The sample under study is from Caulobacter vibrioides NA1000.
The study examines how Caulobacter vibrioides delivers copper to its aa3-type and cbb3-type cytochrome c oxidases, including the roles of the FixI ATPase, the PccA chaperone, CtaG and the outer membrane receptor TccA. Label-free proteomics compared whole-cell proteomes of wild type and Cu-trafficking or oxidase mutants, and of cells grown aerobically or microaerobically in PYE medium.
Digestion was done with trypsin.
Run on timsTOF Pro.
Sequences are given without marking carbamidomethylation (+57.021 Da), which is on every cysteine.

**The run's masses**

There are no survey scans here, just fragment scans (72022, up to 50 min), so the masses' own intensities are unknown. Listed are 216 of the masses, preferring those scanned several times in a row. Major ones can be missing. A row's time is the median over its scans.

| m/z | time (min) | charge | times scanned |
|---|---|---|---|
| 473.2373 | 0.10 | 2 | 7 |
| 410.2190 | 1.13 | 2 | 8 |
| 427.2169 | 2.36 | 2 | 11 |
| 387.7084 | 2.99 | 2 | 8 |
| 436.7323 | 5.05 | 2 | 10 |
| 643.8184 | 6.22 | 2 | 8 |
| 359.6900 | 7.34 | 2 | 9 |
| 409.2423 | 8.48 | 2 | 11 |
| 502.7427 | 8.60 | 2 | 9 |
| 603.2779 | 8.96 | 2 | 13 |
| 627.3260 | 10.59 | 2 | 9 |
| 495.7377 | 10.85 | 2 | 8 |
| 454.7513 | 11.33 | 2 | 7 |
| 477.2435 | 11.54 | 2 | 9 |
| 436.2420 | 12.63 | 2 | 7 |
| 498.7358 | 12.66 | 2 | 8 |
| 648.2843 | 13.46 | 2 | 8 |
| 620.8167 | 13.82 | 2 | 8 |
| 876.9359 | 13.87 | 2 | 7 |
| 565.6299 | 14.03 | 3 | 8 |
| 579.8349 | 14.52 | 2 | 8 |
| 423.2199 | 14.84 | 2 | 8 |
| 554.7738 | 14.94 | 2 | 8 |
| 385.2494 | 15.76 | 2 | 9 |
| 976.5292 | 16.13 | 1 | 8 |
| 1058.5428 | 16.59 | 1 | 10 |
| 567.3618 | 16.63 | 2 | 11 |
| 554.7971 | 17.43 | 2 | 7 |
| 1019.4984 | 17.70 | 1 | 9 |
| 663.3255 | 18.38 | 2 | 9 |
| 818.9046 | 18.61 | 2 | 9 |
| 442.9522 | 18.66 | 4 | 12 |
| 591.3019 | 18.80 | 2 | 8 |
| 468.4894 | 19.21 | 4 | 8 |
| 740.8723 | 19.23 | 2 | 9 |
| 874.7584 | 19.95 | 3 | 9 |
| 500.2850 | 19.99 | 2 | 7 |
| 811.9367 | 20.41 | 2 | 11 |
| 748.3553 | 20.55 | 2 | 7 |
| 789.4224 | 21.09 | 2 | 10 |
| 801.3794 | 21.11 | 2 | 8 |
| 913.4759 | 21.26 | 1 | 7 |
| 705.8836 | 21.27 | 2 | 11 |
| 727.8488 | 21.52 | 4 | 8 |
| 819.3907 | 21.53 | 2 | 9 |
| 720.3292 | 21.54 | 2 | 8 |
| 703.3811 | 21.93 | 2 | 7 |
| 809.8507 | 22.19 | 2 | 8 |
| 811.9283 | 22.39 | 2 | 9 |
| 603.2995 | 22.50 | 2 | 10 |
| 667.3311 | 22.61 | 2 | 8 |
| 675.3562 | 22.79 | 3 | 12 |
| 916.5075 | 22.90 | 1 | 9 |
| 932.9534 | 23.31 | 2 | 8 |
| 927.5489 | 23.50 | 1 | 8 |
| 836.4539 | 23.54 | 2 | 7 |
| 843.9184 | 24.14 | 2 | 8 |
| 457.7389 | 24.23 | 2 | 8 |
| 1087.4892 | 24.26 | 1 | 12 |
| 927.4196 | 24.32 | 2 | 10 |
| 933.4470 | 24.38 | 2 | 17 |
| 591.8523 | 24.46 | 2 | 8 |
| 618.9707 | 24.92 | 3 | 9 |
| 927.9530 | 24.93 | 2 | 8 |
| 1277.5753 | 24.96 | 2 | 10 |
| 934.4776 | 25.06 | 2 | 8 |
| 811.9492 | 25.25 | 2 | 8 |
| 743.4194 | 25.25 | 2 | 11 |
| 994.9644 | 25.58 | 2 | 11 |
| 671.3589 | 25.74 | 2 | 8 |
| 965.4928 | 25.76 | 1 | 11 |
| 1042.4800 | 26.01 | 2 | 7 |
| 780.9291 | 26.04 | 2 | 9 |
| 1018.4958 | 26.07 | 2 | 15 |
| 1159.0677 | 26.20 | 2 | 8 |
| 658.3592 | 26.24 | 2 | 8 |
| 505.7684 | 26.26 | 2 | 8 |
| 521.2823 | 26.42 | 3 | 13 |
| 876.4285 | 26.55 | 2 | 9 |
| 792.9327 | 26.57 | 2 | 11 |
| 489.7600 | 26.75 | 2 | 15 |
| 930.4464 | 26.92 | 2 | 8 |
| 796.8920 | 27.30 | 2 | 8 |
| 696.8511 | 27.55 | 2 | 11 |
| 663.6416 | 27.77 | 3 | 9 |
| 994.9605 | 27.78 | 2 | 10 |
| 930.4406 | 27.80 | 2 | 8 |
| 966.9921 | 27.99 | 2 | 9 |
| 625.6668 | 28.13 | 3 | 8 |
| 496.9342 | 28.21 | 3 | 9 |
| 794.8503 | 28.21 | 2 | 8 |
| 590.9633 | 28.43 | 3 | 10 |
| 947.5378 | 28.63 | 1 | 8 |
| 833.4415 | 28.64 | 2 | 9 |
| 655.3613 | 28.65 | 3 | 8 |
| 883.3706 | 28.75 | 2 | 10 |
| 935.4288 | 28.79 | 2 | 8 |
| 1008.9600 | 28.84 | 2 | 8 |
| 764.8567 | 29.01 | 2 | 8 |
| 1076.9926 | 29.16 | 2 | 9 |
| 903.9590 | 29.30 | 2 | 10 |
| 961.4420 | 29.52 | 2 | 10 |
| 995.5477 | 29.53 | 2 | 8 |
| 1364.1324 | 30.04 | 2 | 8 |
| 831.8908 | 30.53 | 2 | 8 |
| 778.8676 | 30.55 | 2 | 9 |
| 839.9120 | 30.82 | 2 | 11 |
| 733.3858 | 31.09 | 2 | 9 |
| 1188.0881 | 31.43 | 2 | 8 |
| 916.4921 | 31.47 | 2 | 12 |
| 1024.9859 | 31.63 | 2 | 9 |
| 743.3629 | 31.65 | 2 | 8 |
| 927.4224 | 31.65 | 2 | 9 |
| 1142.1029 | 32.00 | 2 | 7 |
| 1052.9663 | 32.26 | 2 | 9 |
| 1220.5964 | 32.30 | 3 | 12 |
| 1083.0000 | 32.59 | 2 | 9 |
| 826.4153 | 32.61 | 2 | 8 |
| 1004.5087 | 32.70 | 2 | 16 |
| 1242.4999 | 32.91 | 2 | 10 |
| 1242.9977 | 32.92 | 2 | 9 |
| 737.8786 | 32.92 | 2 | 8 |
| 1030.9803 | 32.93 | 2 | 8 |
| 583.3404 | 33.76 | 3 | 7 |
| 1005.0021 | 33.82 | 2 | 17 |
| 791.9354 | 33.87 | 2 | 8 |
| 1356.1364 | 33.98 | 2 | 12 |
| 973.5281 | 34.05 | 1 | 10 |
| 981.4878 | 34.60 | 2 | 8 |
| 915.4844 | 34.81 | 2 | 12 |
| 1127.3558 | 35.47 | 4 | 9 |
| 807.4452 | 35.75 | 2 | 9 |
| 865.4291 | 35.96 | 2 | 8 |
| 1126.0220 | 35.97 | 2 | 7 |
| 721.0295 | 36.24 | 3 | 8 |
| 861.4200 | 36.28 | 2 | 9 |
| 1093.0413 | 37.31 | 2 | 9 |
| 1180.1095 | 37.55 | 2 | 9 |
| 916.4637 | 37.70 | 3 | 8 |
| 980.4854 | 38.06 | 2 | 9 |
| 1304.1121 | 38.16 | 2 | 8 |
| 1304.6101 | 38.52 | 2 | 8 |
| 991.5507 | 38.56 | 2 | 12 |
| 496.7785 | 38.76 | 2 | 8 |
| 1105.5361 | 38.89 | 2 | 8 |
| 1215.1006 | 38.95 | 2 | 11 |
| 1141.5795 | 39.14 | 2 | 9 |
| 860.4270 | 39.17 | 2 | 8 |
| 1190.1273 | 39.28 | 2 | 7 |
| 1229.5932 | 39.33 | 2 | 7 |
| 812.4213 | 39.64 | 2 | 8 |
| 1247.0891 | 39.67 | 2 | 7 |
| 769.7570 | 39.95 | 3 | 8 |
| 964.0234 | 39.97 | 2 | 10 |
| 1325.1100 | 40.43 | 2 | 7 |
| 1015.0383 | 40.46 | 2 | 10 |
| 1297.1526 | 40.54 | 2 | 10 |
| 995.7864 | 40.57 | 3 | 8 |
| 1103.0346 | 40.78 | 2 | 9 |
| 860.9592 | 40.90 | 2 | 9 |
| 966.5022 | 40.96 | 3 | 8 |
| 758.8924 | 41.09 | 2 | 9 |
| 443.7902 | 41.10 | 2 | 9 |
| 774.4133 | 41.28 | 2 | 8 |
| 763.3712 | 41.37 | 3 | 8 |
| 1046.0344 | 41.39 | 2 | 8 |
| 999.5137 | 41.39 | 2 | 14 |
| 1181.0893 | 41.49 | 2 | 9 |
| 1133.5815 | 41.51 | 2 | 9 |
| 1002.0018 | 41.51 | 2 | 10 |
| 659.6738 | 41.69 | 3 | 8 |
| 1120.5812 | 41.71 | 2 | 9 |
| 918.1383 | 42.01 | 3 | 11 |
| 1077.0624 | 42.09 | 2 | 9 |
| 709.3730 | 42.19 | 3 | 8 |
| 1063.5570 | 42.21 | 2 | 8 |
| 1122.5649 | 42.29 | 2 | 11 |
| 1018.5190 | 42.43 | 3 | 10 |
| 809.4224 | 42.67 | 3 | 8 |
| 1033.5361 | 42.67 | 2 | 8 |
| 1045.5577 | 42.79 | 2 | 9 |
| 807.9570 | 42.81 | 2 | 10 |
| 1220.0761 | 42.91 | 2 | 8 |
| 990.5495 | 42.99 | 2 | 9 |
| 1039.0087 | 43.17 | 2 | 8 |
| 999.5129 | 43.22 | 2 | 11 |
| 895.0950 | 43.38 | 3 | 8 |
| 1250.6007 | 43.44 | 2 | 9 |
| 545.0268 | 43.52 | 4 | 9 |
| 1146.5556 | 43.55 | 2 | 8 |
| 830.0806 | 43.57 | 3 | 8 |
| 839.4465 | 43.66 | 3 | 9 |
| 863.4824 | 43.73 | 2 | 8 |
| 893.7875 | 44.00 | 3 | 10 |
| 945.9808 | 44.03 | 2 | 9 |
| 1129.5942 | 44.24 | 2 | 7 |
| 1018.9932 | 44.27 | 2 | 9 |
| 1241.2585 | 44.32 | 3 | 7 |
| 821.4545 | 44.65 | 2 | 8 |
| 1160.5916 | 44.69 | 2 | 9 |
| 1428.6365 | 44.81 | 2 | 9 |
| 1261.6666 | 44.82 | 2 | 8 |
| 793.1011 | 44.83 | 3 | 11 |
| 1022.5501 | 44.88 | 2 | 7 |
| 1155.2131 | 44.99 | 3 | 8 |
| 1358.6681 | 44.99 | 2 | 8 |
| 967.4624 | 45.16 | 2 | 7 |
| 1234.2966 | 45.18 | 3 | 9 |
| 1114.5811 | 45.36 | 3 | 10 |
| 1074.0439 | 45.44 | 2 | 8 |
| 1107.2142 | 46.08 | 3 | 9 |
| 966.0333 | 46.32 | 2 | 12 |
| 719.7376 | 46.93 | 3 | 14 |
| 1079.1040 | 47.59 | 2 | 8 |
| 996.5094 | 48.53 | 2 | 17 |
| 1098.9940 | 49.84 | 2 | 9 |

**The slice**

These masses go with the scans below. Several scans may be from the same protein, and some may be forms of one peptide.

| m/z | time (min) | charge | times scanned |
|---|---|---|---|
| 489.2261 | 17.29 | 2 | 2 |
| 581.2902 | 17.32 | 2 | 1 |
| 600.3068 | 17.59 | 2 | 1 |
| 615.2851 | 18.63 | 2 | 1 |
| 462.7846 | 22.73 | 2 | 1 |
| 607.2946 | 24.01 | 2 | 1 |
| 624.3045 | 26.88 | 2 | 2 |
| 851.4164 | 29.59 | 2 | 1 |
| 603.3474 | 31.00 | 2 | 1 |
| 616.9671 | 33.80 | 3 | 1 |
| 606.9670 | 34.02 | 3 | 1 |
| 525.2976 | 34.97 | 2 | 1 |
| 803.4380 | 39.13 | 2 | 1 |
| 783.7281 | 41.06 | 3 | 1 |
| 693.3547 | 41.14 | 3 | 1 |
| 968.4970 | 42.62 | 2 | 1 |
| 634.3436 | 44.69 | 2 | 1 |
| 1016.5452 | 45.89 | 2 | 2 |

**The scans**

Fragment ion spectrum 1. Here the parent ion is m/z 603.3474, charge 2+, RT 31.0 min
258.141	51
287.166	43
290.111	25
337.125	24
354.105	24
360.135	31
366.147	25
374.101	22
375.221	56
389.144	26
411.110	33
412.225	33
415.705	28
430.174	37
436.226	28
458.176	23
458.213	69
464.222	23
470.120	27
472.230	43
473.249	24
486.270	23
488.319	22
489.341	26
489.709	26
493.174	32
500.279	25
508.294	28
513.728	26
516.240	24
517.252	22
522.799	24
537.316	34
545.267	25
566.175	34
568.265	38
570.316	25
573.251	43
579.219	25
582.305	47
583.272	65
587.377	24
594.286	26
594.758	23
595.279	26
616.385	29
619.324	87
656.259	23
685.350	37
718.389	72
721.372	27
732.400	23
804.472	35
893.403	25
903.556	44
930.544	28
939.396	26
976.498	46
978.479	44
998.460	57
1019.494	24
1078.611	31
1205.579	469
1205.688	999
Ions assigned: 1205.688: p; 619.324: b5; 718.389: b6; 375.221: y3; 258.141: y2-H2O; 930.544: b8; 473.249: b4-NH3; 587.377: y5
Candidate sequences: {"RYGIEVIVEK": "probable"}

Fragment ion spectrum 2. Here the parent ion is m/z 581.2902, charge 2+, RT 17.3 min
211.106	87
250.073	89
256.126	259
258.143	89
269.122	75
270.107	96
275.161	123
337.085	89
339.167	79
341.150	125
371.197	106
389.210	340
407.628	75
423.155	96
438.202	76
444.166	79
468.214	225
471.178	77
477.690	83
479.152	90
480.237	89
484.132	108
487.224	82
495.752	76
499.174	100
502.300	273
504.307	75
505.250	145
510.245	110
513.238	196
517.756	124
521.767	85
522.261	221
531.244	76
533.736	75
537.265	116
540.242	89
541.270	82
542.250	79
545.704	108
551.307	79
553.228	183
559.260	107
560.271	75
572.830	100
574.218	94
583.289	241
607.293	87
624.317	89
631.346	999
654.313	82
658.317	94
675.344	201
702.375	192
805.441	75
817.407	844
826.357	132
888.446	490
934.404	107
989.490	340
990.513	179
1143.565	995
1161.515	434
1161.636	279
Ions assigned: 631.346: y6; 817.407: y8; 888.446: y9; 389.210: y4; 989.490: y10; 502.300: y5; 256.126: b3-H2O; 522.261: y11-NH3(2+); 513.238: b6-H2O; 702.375: y7; 258.143: y2-NH3; 521.767: y11-H2O(2+); 531.244: b6
Candidate sequences: {"TATADAELGGQK": "secure"}

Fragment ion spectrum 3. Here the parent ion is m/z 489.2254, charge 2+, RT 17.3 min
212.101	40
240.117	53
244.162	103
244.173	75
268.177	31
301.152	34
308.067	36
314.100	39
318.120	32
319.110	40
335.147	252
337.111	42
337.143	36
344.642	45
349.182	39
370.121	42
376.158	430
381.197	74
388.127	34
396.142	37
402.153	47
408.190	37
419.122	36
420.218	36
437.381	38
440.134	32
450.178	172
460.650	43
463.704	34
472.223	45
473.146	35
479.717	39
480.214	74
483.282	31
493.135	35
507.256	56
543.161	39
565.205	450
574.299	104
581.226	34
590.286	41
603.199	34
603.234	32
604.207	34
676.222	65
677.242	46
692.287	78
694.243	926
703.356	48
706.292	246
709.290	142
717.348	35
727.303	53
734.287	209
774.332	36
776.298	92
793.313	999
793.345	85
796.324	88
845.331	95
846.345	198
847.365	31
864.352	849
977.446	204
Ions assigned: 793.313: y6; 694.243: y5; 864.352: y7; 565.205: y4; 335.147: y2; 846.345: y7-H2O; 450.178: y3; 776.298: y6-NH3; 480.214: p-H2O(2+); 676.222: y5-H2O; 318.120: y2-NH3
Candidate sequences: {"IAVEDDCR": "probable"}

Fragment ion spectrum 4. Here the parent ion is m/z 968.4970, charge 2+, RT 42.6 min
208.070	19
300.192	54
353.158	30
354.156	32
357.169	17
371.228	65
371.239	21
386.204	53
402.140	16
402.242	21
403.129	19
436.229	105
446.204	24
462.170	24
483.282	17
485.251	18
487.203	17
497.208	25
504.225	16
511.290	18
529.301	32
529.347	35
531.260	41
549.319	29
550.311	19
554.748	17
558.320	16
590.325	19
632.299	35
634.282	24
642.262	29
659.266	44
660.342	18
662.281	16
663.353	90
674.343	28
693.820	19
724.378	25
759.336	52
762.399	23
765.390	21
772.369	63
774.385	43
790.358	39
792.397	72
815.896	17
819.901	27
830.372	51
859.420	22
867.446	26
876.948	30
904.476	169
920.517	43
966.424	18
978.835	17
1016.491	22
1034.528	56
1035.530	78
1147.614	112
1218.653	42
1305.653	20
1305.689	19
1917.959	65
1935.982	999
Ions assigned: 1935.982: p; 904.476: y17(2+); 759.336: b8; 830.372: b9; 920.517: y8; 529.347: y5; 353.158: b4; 642.262: b7-H2O; 497.208: b6; 1016.491: b11; 815.896: b17-H2O(2+)
Candidate sequences: {"GAHSGSYVASVLYDAGLIR": "probable"}
Apparently also in the isolation window: SVLACTSALELENLNFR/2 at m/z 968.99, with 300.192: b3; 371.228: b4; 436.229: y3; 531.260: b5; 663.353: y5; 792.397: y6; 1034.528: y8; 1147.614: y9; 1218.653: y10

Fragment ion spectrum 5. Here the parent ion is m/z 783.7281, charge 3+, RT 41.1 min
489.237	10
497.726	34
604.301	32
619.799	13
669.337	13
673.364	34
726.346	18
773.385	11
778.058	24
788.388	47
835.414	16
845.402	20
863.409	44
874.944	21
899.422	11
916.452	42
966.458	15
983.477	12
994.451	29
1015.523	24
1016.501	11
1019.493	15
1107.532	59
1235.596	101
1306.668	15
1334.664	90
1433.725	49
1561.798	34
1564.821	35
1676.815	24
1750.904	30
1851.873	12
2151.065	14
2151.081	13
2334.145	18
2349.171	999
Ions assigned: 2349.171: p; 1235.596: b11; 1334.664: b12; 1107.532: b10; 1433.725: b13; 788.388: y7; 863.409: b8; 916.452: y8; 1561.798: b14; 673.364: y6; 497.726: b9(2+); 994.451: b9; 778.058: p-NH3(3+); 1015.523: y9; 1676.815: b15; 845.402: b8-H2O; 726.346: b7; 835.414: a8; 966.458: a9; 1306.668: a12; 899.422: y8-NH3; 489.237: y4
Candidate sequences: {"DRAPQASHMLQVVQDALAENR": "secure"}

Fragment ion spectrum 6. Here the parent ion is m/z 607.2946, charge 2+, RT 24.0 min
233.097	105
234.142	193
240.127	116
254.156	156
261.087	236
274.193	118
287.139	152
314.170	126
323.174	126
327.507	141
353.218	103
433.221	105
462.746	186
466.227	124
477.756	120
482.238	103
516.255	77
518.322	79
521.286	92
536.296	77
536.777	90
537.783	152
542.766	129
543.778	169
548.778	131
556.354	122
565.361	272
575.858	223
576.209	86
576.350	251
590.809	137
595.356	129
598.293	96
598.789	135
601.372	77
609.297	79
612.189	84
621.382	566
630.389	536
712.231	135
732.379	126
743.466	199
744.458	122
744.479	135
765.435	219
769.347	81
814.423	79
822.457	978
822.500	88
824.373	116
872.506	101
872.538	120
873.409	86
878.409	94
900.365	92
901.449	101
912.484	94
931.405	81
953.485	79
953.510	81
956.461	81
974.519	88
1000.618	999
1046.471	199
Ions assigned: 822.457: y8; 621.382: y5; 261.087: b2; 765.435: y7; 598.789: p-NH3(2+); 542.766: y10(2+); 274.193: y2; 233.097: a2; 598.293: p-H2O(2+); 953.510: y9
Candidate sequences: {"EMMGGSPHLVR": "secure"}

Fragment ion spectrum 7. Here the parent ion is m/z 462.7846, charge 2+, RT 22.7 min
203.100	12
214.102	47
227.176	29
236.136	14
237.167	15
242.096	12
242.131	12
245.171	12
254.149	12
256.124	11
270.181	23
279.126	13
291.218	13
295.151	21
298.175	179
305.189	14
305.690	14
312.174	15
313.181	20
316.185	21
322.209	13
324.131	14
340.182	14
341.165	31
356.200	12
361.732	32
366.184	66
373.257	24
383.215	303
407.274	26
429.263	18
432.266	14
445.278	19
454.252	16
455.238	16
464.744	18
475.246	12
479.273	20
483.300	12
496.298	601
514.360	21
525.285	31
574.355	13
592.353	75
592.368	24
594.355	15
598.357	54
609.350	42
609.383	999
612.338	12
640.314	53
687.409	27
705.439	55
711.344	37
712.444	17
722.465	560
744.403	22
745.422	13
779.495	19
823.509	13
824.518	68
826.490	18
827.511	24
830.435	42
Ions assigned: 609.383: y5; 496.298: y4; 722.465: y6; 383.215: y3; 298.175: b3-H2O; 592.353: y5-NH3; 366.184: y3-NH3; 705.439: y6-NH3; 361.732: y6(2+); 227.176: IL internal; 316.185: b3; 295.151: y2-NH3; 479.273: y4-NH3; 429.263: b4; 312.174: y2; 305.189: y5(2+); 823.509: y7; 203.100: b2
Candidate sequences: {"TTILIAHR": "secure"}

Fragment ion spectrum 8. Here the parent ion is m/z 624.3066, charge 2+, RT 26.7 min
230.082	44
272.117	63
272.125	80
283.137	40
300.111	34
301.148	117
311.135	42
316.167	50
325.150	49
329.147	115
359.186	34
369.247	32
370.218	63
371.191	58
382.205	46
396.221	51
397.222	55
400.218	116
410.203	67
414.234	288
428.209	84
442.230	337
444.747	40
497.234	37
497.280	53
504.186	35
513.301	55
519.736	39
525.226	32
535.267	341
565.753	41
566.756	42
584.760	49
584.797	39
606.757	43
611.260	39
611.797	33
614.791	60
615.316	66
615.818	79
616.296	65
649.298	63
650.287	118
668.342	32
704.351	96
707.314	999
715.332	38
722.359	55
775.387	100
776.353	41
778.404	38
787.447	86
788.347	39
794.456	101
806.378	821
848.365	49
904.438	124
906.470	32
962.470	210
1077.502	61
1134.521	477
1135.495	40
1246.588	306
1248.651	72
Ions assigned: 707.314: y6; 806.378: y7; 1134.521: y11; 535.267: y4; 442.230: b5; 414.234: a5; 962.470: y9; 650.287: y5; 329.147: GN[Deamidated]GV internal; 272.125: N[Deamidated]GV internal; 1077.502: y10; 371.191: N[Deamidated]GVV internal; 325.150: b4-H2O
Candidate sequences: {"IGN[Deamidated]GVVGDMQTR": "secure"}

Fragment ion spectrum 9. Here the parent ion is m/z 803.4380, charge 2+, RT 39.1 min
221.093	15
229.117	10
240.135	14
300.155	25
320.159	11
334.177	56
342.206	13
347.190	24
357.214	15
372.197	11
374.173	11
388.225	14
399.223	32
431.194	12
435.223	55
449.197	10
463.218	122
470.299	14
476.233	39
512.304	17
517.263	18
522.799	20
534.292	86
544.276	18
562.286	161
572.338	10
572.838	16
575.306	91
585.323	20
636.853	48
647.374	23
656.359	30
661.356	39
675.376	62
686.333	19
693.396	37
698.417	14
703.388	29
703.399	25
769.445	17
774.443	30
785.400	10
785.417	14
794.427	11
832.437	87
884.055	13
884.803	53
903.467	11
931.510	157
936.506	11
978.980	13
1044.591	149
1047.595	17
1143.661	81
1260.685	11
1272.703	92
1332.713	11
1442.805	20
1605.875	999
Ions assigned: 1605.875: p; 562.286: b5; 931.510: y8; 1044.591: y9; 463.218: b4; 1272.703: y11; 575.306: y5; 832.437: y7; 534.292: a5; 1143.661: y10; 675.376: b6; 334.177: b3; 435.223: a4; 636.853: y11(2+); 476.233: y4; 693.396: y12(2+); 399.223: GIEV internal; 774.443: b7; 300.155: GIE internal; 703.399: y6; 347.190: y3; 647.374: a6; 522.799: y9(2+); 1442.805: y13; 544.276: b5-H2O; 221.093: b2; 357.214: VEK internal; 470.299: IVEK internal; 794.427: p-H2O(2+); 903.467: b8; 572.338: y10(2+); 229.117: EV internal
Candidate sequences: {"YGIEVIVEKVEAEK": "secure"}

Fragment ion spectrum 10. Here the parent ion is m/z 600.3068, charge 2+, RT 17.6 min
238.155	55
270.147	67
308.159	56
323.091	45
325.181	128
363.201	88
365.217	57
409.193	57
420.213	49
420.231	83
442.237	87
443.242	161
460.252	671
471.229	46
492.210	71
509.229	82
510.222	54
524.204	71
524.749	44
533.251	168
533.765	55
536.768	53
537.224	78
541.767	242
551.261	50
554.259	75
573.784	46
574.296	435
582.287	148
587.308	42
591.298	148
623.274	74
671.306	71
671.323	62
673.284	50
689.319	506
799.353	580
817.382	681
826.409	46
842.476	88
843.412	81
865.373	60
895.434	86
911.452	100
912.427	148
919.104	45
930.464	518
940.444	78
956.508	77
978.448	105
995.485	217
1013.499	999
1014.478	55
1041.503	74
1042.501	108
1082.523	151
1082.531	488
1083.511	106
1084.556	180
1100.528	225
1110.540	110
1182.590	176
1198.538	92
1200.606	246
Ions assigned: 1013.499: y9; 817.382: y7; 460.252: y4; 930.464: y8; 689.319: y6; 574.296: y5; 541.767: y10-H2O(2+); 1100.528: y10; 995.485: y9-H2O; 1082.523: y10-H2O; 591.298: p-H2O(2+); 1083.511: y10-NH3; 363.201: y3; 442.237: y4-H2O; 671.306: y6-H2O; 270.147: b3; 365.217: b4-H2O; 409.193: y7(2+)
Candidate sequences: {"VST[Dehydrated]LQDNPSTR": "probable"}

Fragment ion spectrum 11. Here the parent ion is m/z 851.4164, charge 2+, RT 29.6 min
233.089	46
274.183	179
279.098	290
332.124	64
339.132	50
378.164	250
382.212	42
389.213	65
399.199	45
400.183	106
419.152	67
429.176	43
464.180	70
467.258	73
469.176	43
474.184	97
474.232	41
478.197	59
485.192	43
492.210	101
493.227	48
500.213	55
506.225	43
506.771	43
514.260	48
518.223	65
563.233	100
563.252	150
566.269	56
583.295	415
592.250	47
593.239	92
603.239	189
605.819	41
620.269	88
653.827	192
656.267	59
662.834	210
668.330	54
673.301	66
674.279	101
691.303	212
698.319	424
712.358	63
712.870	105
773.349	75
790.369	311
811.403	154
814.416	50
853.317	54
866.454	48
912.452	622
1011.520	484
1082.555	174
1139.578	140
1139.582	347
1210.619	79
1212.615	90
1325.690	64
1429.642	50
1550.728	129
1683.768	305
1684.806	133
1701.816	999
Ions assigned: 1701.816: p; 912.452: y8; 1011.520: y9; 698.319: y6; 583.295: y5; 790.369: b8; 279.098: b2; 378.164: b3; 691.303: b7; 662.834: y13(2+); 653.827: y13-H2O(2+); 603.239: b6-NH3; 274.183: y2; 1082.555: y10; 811.403: y7; 563.252: b5; 1139.578: y11; 400.183: DVNA internal; 492.210: b4; 674.279: b7-NH3; 620.269: b6; 1210.619: y12; 773.349: b8-NH3; 673.301: b7-H2O; 389.213: y3; 712.358: y14(2+); 566.269: y5-NH3; 605.819: y12(2+)
Candidate sequences: {"YDVNAGAVTIDGHDVR": "secure"}

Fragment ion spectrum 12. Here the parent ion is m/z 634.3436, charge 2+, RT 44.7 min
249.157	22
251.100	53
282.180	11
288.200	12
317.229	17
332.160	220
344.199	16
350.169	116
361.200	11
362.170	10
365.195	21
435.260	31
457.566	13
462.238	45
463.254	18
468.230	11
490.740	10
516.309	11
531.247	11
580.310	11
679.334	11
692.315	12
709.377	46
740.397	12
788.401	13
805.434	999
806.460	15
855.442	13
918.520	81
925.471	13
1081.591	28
Ions assigned: 805.434: y6; 332.160: b3-H2O; 350.169: b3; 918.520: y7; 251.100: SY internal; 462.238: y3; 435.260: a4; 1081.591: y8; 463.254: b4; 344.199: PFV internal; 806.460: b7; 788.401: y6-NH3; 361.200: y2
Candidate sequences: {"VSYLPFVTWR": "secure"}

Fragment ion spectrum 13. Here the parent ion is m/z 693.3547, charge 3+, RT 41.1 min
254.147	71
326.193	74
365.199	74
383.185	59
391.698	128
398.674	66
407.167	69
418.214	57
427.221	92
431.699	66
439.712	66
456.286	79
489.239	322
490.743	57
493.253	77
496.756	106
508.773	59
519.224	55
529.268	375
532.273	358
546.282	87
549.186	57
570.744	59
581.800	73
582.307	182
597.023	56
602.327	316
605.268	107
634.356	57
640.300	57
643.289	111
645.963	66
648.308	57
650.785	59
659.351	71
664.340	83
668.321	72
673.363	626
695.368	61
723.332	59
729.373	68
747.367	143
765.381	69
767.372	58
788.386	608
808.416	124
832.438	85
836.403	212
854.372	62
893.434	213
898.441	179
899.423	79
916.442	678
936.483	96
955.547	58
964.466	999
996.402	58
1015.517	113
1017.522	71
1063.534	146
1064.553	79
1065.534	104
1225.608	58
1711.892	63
Relative to scan 5, this peptide measures about 271.12 Da lighter. The peaks in common include that scan's y4, y6, y7, y8 and y9. Shifted by that mass: that scan's b9 to 723.332 (b7 here), b10 to 836.403 (b8 here), b11 to 964.466 (b9 here), b12 to 1063.534 (b10 here).
Ions assigned: 964.466: b9; 916.442: y8; 673.363: y6; 788.386: y7; 532.273: b10(2+); 489.239: y4; 602.327: y5; 836.403: b8; 898.441: y8-H2O; 1063.534: b10; 808.416: a8; 1015.517: y9; 899.423: y8-NH3; 581.800: b11(2+); 723.332: b7; 1225.608: y11-NH3
Candidate sequences: {"APQASHMLQVVQDALAENR": "secure"}

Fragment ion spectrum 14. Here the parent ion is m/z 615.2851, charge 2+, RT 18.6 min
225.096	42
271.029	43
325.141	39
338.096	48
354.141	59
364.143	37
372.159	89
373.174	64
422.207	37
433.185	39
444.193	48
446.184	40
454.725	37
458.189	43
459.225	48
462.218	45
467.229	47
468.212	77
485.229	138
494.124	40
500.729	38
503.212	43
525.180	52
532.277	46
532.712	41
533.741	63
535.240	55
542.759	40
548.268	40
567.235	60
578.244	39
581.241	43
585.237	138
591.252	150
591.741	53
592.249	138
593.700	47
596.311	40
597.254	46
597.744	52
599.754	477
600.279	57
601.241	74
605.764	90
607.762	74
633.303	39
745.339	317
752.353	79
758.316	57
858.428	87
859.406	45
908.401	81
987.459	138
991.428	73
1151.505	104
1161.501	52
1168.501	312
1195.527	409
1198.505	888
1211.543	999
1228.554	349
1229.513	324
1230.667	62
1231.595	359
Ions assigned: 745.339: y6; 485.229: b4; 987.459: y8; 372.159: b3; 858.428: y7; 468.212: b4-NH3; 373.174: y6(2+); 354.141: b3-H2O; 467.229: b4-H2O; 581.241: y5-NH3; 225.096: b2-H2O
Candidate sequences: {"QNELFHNGDR": "probable"}

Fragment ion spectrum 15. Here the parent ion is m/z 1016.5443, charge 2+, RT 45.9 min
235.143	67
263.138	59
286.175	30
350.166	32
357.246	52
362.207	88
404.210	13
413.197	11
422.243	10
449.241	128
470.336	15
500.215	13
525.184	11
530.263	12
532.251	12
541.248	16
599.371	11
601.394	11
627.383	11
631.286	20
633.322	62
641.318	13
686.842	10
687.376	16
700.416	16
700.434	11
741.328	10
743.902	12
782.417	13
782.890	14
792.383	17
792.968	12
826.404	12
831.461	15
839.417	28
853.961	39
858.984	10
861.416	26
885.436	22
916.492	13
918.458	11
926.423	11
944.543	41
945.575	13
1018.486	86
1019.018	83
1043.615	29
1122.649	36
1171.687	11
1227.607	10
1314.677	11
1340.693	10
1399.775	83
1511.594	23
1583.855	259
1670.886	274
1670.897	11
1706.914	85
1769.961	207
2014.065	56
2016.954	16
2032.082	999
Ions assigned: 2032.082: p; 1670.886: y15; 1583.855: y14; 1769.961: y16; 449.241: b4; 362.207: b3; 1399.775: y12; 235.143: a2; 633.322: b6; 263.138: b2; 357.246: y3; 944.543: y8; 286.175: VVS internal; 1043.615: y9; 861.416: b8; 700.416: y6; 470.336: y4; 831.461: y7; 743.902: y13(2+); 1171.687: y10; 599.371: y5; 1314.677: b12-H2O
Candidate sequences: {"YVVSPSPMQVLMTEILPK": "secure"}

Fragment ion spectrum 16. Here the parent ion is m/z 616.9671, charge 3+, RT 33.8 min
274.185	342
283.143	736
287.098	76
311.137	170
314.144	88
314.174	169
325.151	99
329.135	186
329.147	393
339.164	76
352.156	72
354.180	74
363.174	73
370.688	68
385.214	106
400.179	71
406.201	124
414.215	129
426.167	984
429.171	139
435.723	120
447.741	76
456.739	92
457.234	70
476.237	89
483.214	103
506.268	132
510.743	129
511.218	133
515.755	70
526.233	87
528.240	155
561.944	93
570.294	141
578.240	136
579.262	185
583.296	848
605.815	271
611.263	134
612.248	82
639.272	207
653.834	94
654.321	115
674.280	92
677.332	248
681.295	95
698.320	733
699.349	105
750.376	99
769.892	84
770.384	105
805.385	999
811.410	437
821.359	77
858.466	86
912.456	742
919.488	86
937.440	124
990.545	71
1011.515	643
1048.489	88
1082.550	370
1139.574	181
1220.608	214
Compared with scan 11, this peptide measures about 147.06 Da heavier. The peaks in common include that scan's y5, y6, y7, y8, y9, y10, y11 and y12(2+). Shifted by that mass: that scan's b2 to 426.167 (b3 here), b4 to 639.272 (b5 here), b8 to 937.440 (b9 here).
Ions assigned: 426.167: b3; 583.296: y5; 912.456: y8; 283.143: a2; 698.320: y6; 1011.515: y9; 811.410: y7; 329.147: DVN internal; 1082.550: y10; 274.185: y2; 605.815: y12(2+); 639.272: b5; 1139.574: y11; 311.137: b2; 570.294: y11(2+); 506.268: y9(2+); 406.201: y7(2+); 937.440: b9; 654.321: y13-NH3(2+); 681.295: y6-NH3; 653.834: y13-H2O(2+); 456.739: y8(2+); 314.144: NAGA internal; 769.892: y15(2+); 821.359: b8-NH3
Candidate sequences: {"FYDVNAGAVTIDGHDVR": "secure"}

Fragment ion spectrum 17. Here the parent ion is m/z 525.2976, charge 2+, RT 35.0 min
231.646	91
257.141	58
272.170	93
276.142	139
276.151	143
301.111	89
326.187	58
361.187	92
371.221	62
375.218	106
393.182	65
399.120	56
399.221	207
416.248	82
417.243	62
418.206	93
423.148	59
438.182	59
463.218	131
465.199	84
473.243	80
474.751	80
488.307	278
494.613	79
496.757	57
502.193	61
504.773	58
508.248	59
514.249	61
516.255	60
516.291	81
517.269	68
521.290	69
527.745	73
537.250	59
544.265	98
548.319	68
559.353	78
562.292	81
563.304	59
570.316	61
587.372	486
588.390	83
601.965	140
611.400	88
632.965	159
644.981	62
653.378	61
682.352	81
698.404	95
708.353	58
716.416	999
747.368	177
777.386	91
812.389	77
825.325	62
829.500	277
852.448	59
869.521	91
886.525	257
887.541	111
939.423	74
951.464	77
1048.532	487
Compared with scan 1, this peptide measures about 156.10 Da lighter. Shared peaks include scan 1's y3 and y5. Shifted by that mass: scan 1's b5 to 463.218 (b4 here), b6 to 562.292 (b5 here).
Ions assigned: 716.416: y6; 587.372: y5; 488.307: y4; 829.500: y7; 886.525: y8; 399.221: GIEV internal; 276.151: y2; 463.218: b4; 375.218: y3; 698.404: y6-H2O; 516.291: p-H2O(2+); 562.292: b5
Candidate sequences: {"YGIEVIVEK": "secure"}

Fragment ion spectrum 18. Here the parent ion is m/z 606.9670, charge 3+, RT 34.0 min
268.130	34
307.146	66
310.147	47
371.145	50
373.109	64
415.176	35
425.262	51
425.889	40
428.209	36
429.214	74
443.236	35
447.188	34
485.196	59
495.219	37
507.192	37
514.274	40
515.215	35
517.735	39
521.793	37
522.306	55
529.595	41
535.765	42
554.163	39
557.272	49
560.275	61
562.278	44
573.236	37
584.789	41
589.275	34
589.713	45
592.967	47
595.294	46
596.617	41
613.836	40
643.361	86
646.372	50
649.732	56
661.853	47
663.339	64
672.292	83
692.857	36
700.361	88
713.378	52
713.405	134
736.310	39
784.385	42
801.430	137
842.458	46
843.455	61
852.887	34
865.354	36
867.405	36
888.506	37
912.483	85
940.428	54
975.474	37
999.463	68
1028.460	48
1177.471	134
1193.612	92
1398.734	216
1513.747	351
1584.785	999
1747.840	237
Ions assigned: 1584.785: y14; 1513.747: y13; 1747.840: y15; 1398.734: y12; 643.361: y5; 425.262: y3; 842.458: y7; 784.385: y14-NH3(2+); 613.836: y10(2+); 428.209: IDQA internal
Candidate sequences: {"AYADGDRIDQAFAHLR": "secure"}

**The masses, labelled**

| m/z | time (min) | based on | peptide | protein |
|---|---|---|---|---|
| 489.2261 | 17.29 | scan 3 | IAVEDDCR | Outer membrane lipoprotein Blc (A0A0H3CC38) |
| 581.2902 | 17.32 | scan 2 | TATADAELGGQK | Cytochrome P450 (A0A0H3CA52) |
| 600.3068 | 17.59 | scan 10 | VST[Dehydrated]LQDNPSTR | rpmD |
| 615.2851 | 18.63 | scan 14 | QNELFHNGDR | Cytochrome P450 (A0A0H3CA52) |
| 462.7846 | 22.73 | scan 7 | TTILIAHR | Phospholipid-lipopolysaccharide ABC transporter (A0A0H3C504) |
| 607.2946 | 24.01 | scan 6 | EMMGGSPHLVR | Cytochrome P450 (A0A0H3CA52) |
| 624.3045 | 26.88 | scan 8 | IGN[Deamidated]GVVGDMQTR | Phospholipid-lipopolysaccharide ABC transporter (A0A0H3C504) |
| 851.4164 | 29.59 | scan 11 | YDVNAGAVTIDGHDVR | Phospholipid-lipopolysaccharide ABC transporter (A0A0H3C504) |
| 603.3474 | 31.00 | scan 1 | RYGIEVIVEK | tipF |
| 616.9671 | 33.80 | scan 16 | FYDVNAGAVTIDGHDVR | Phospholipid-lipopolysaccharide ABC transporter (A0A0H3C504) |
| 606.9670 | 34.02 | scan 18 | AYADGDRIDQAFAHLR | Cytochrome P450 (A0A0H3CA52) |
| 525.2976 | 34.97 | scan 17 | YGIEVIVEK | tipF |
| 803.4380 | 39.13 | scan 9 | YGIEVIVEKVEAEK | tipF |
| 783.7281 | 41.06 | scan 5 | DRAPQASHMLQVVQDALAENR | tipF |
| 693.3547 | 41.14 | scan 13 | APQASHMLQVVQDALAENR | tipF |
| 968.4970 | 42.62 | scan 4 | GAHSGSYVASVLYDAGLIR | Phospholipid-lipopolysaccharide ABC transporter (A0A0H3C504) |
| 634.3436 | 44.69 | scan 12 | VSYLPFVTWR | Outer membrane lipoprotein Blc (A0A0H3CC38) |
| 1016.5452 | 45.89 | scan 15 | YVVSPSPMQVLMTEILPK | 11-cis retinol dehydrogenase (A0A0H3CB30) |

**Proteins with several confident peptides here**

- Scans 1, 5, 9, 13 and 17: 5 peptides of Cyclic-di-GMP phosphodiesterase, flagellum assembly factor TipF (tipF, A0A0H3C7P6). These scans cover residues 171-191 and 388-402 of its 452 residues.
- Scans 2, 6, 14 and 18: 4 peptides of Cytochrome P450 (CCNA_02579, A0A0H3CA52). These scans cover residues 16-31, 62-71, 86-96 and 316-327 of its 424 residues.
- Scans 3 and 12: 2 peptides of Outer membrane lipoprotein Blc (CCNA_03011, A0A0H3CC38). These scans cover residues 63-70 and 98-107 of its 169 residues.
- Scans 4, 7, 8, 11 and 16: 5 peptides of Phospholipid-lipopolysaccharide ABC transporter (CCNA_00307, A0A0H3C504). These scans cover residues 95-106, 121-139, 406-422 and 544-551 of its 607 residues.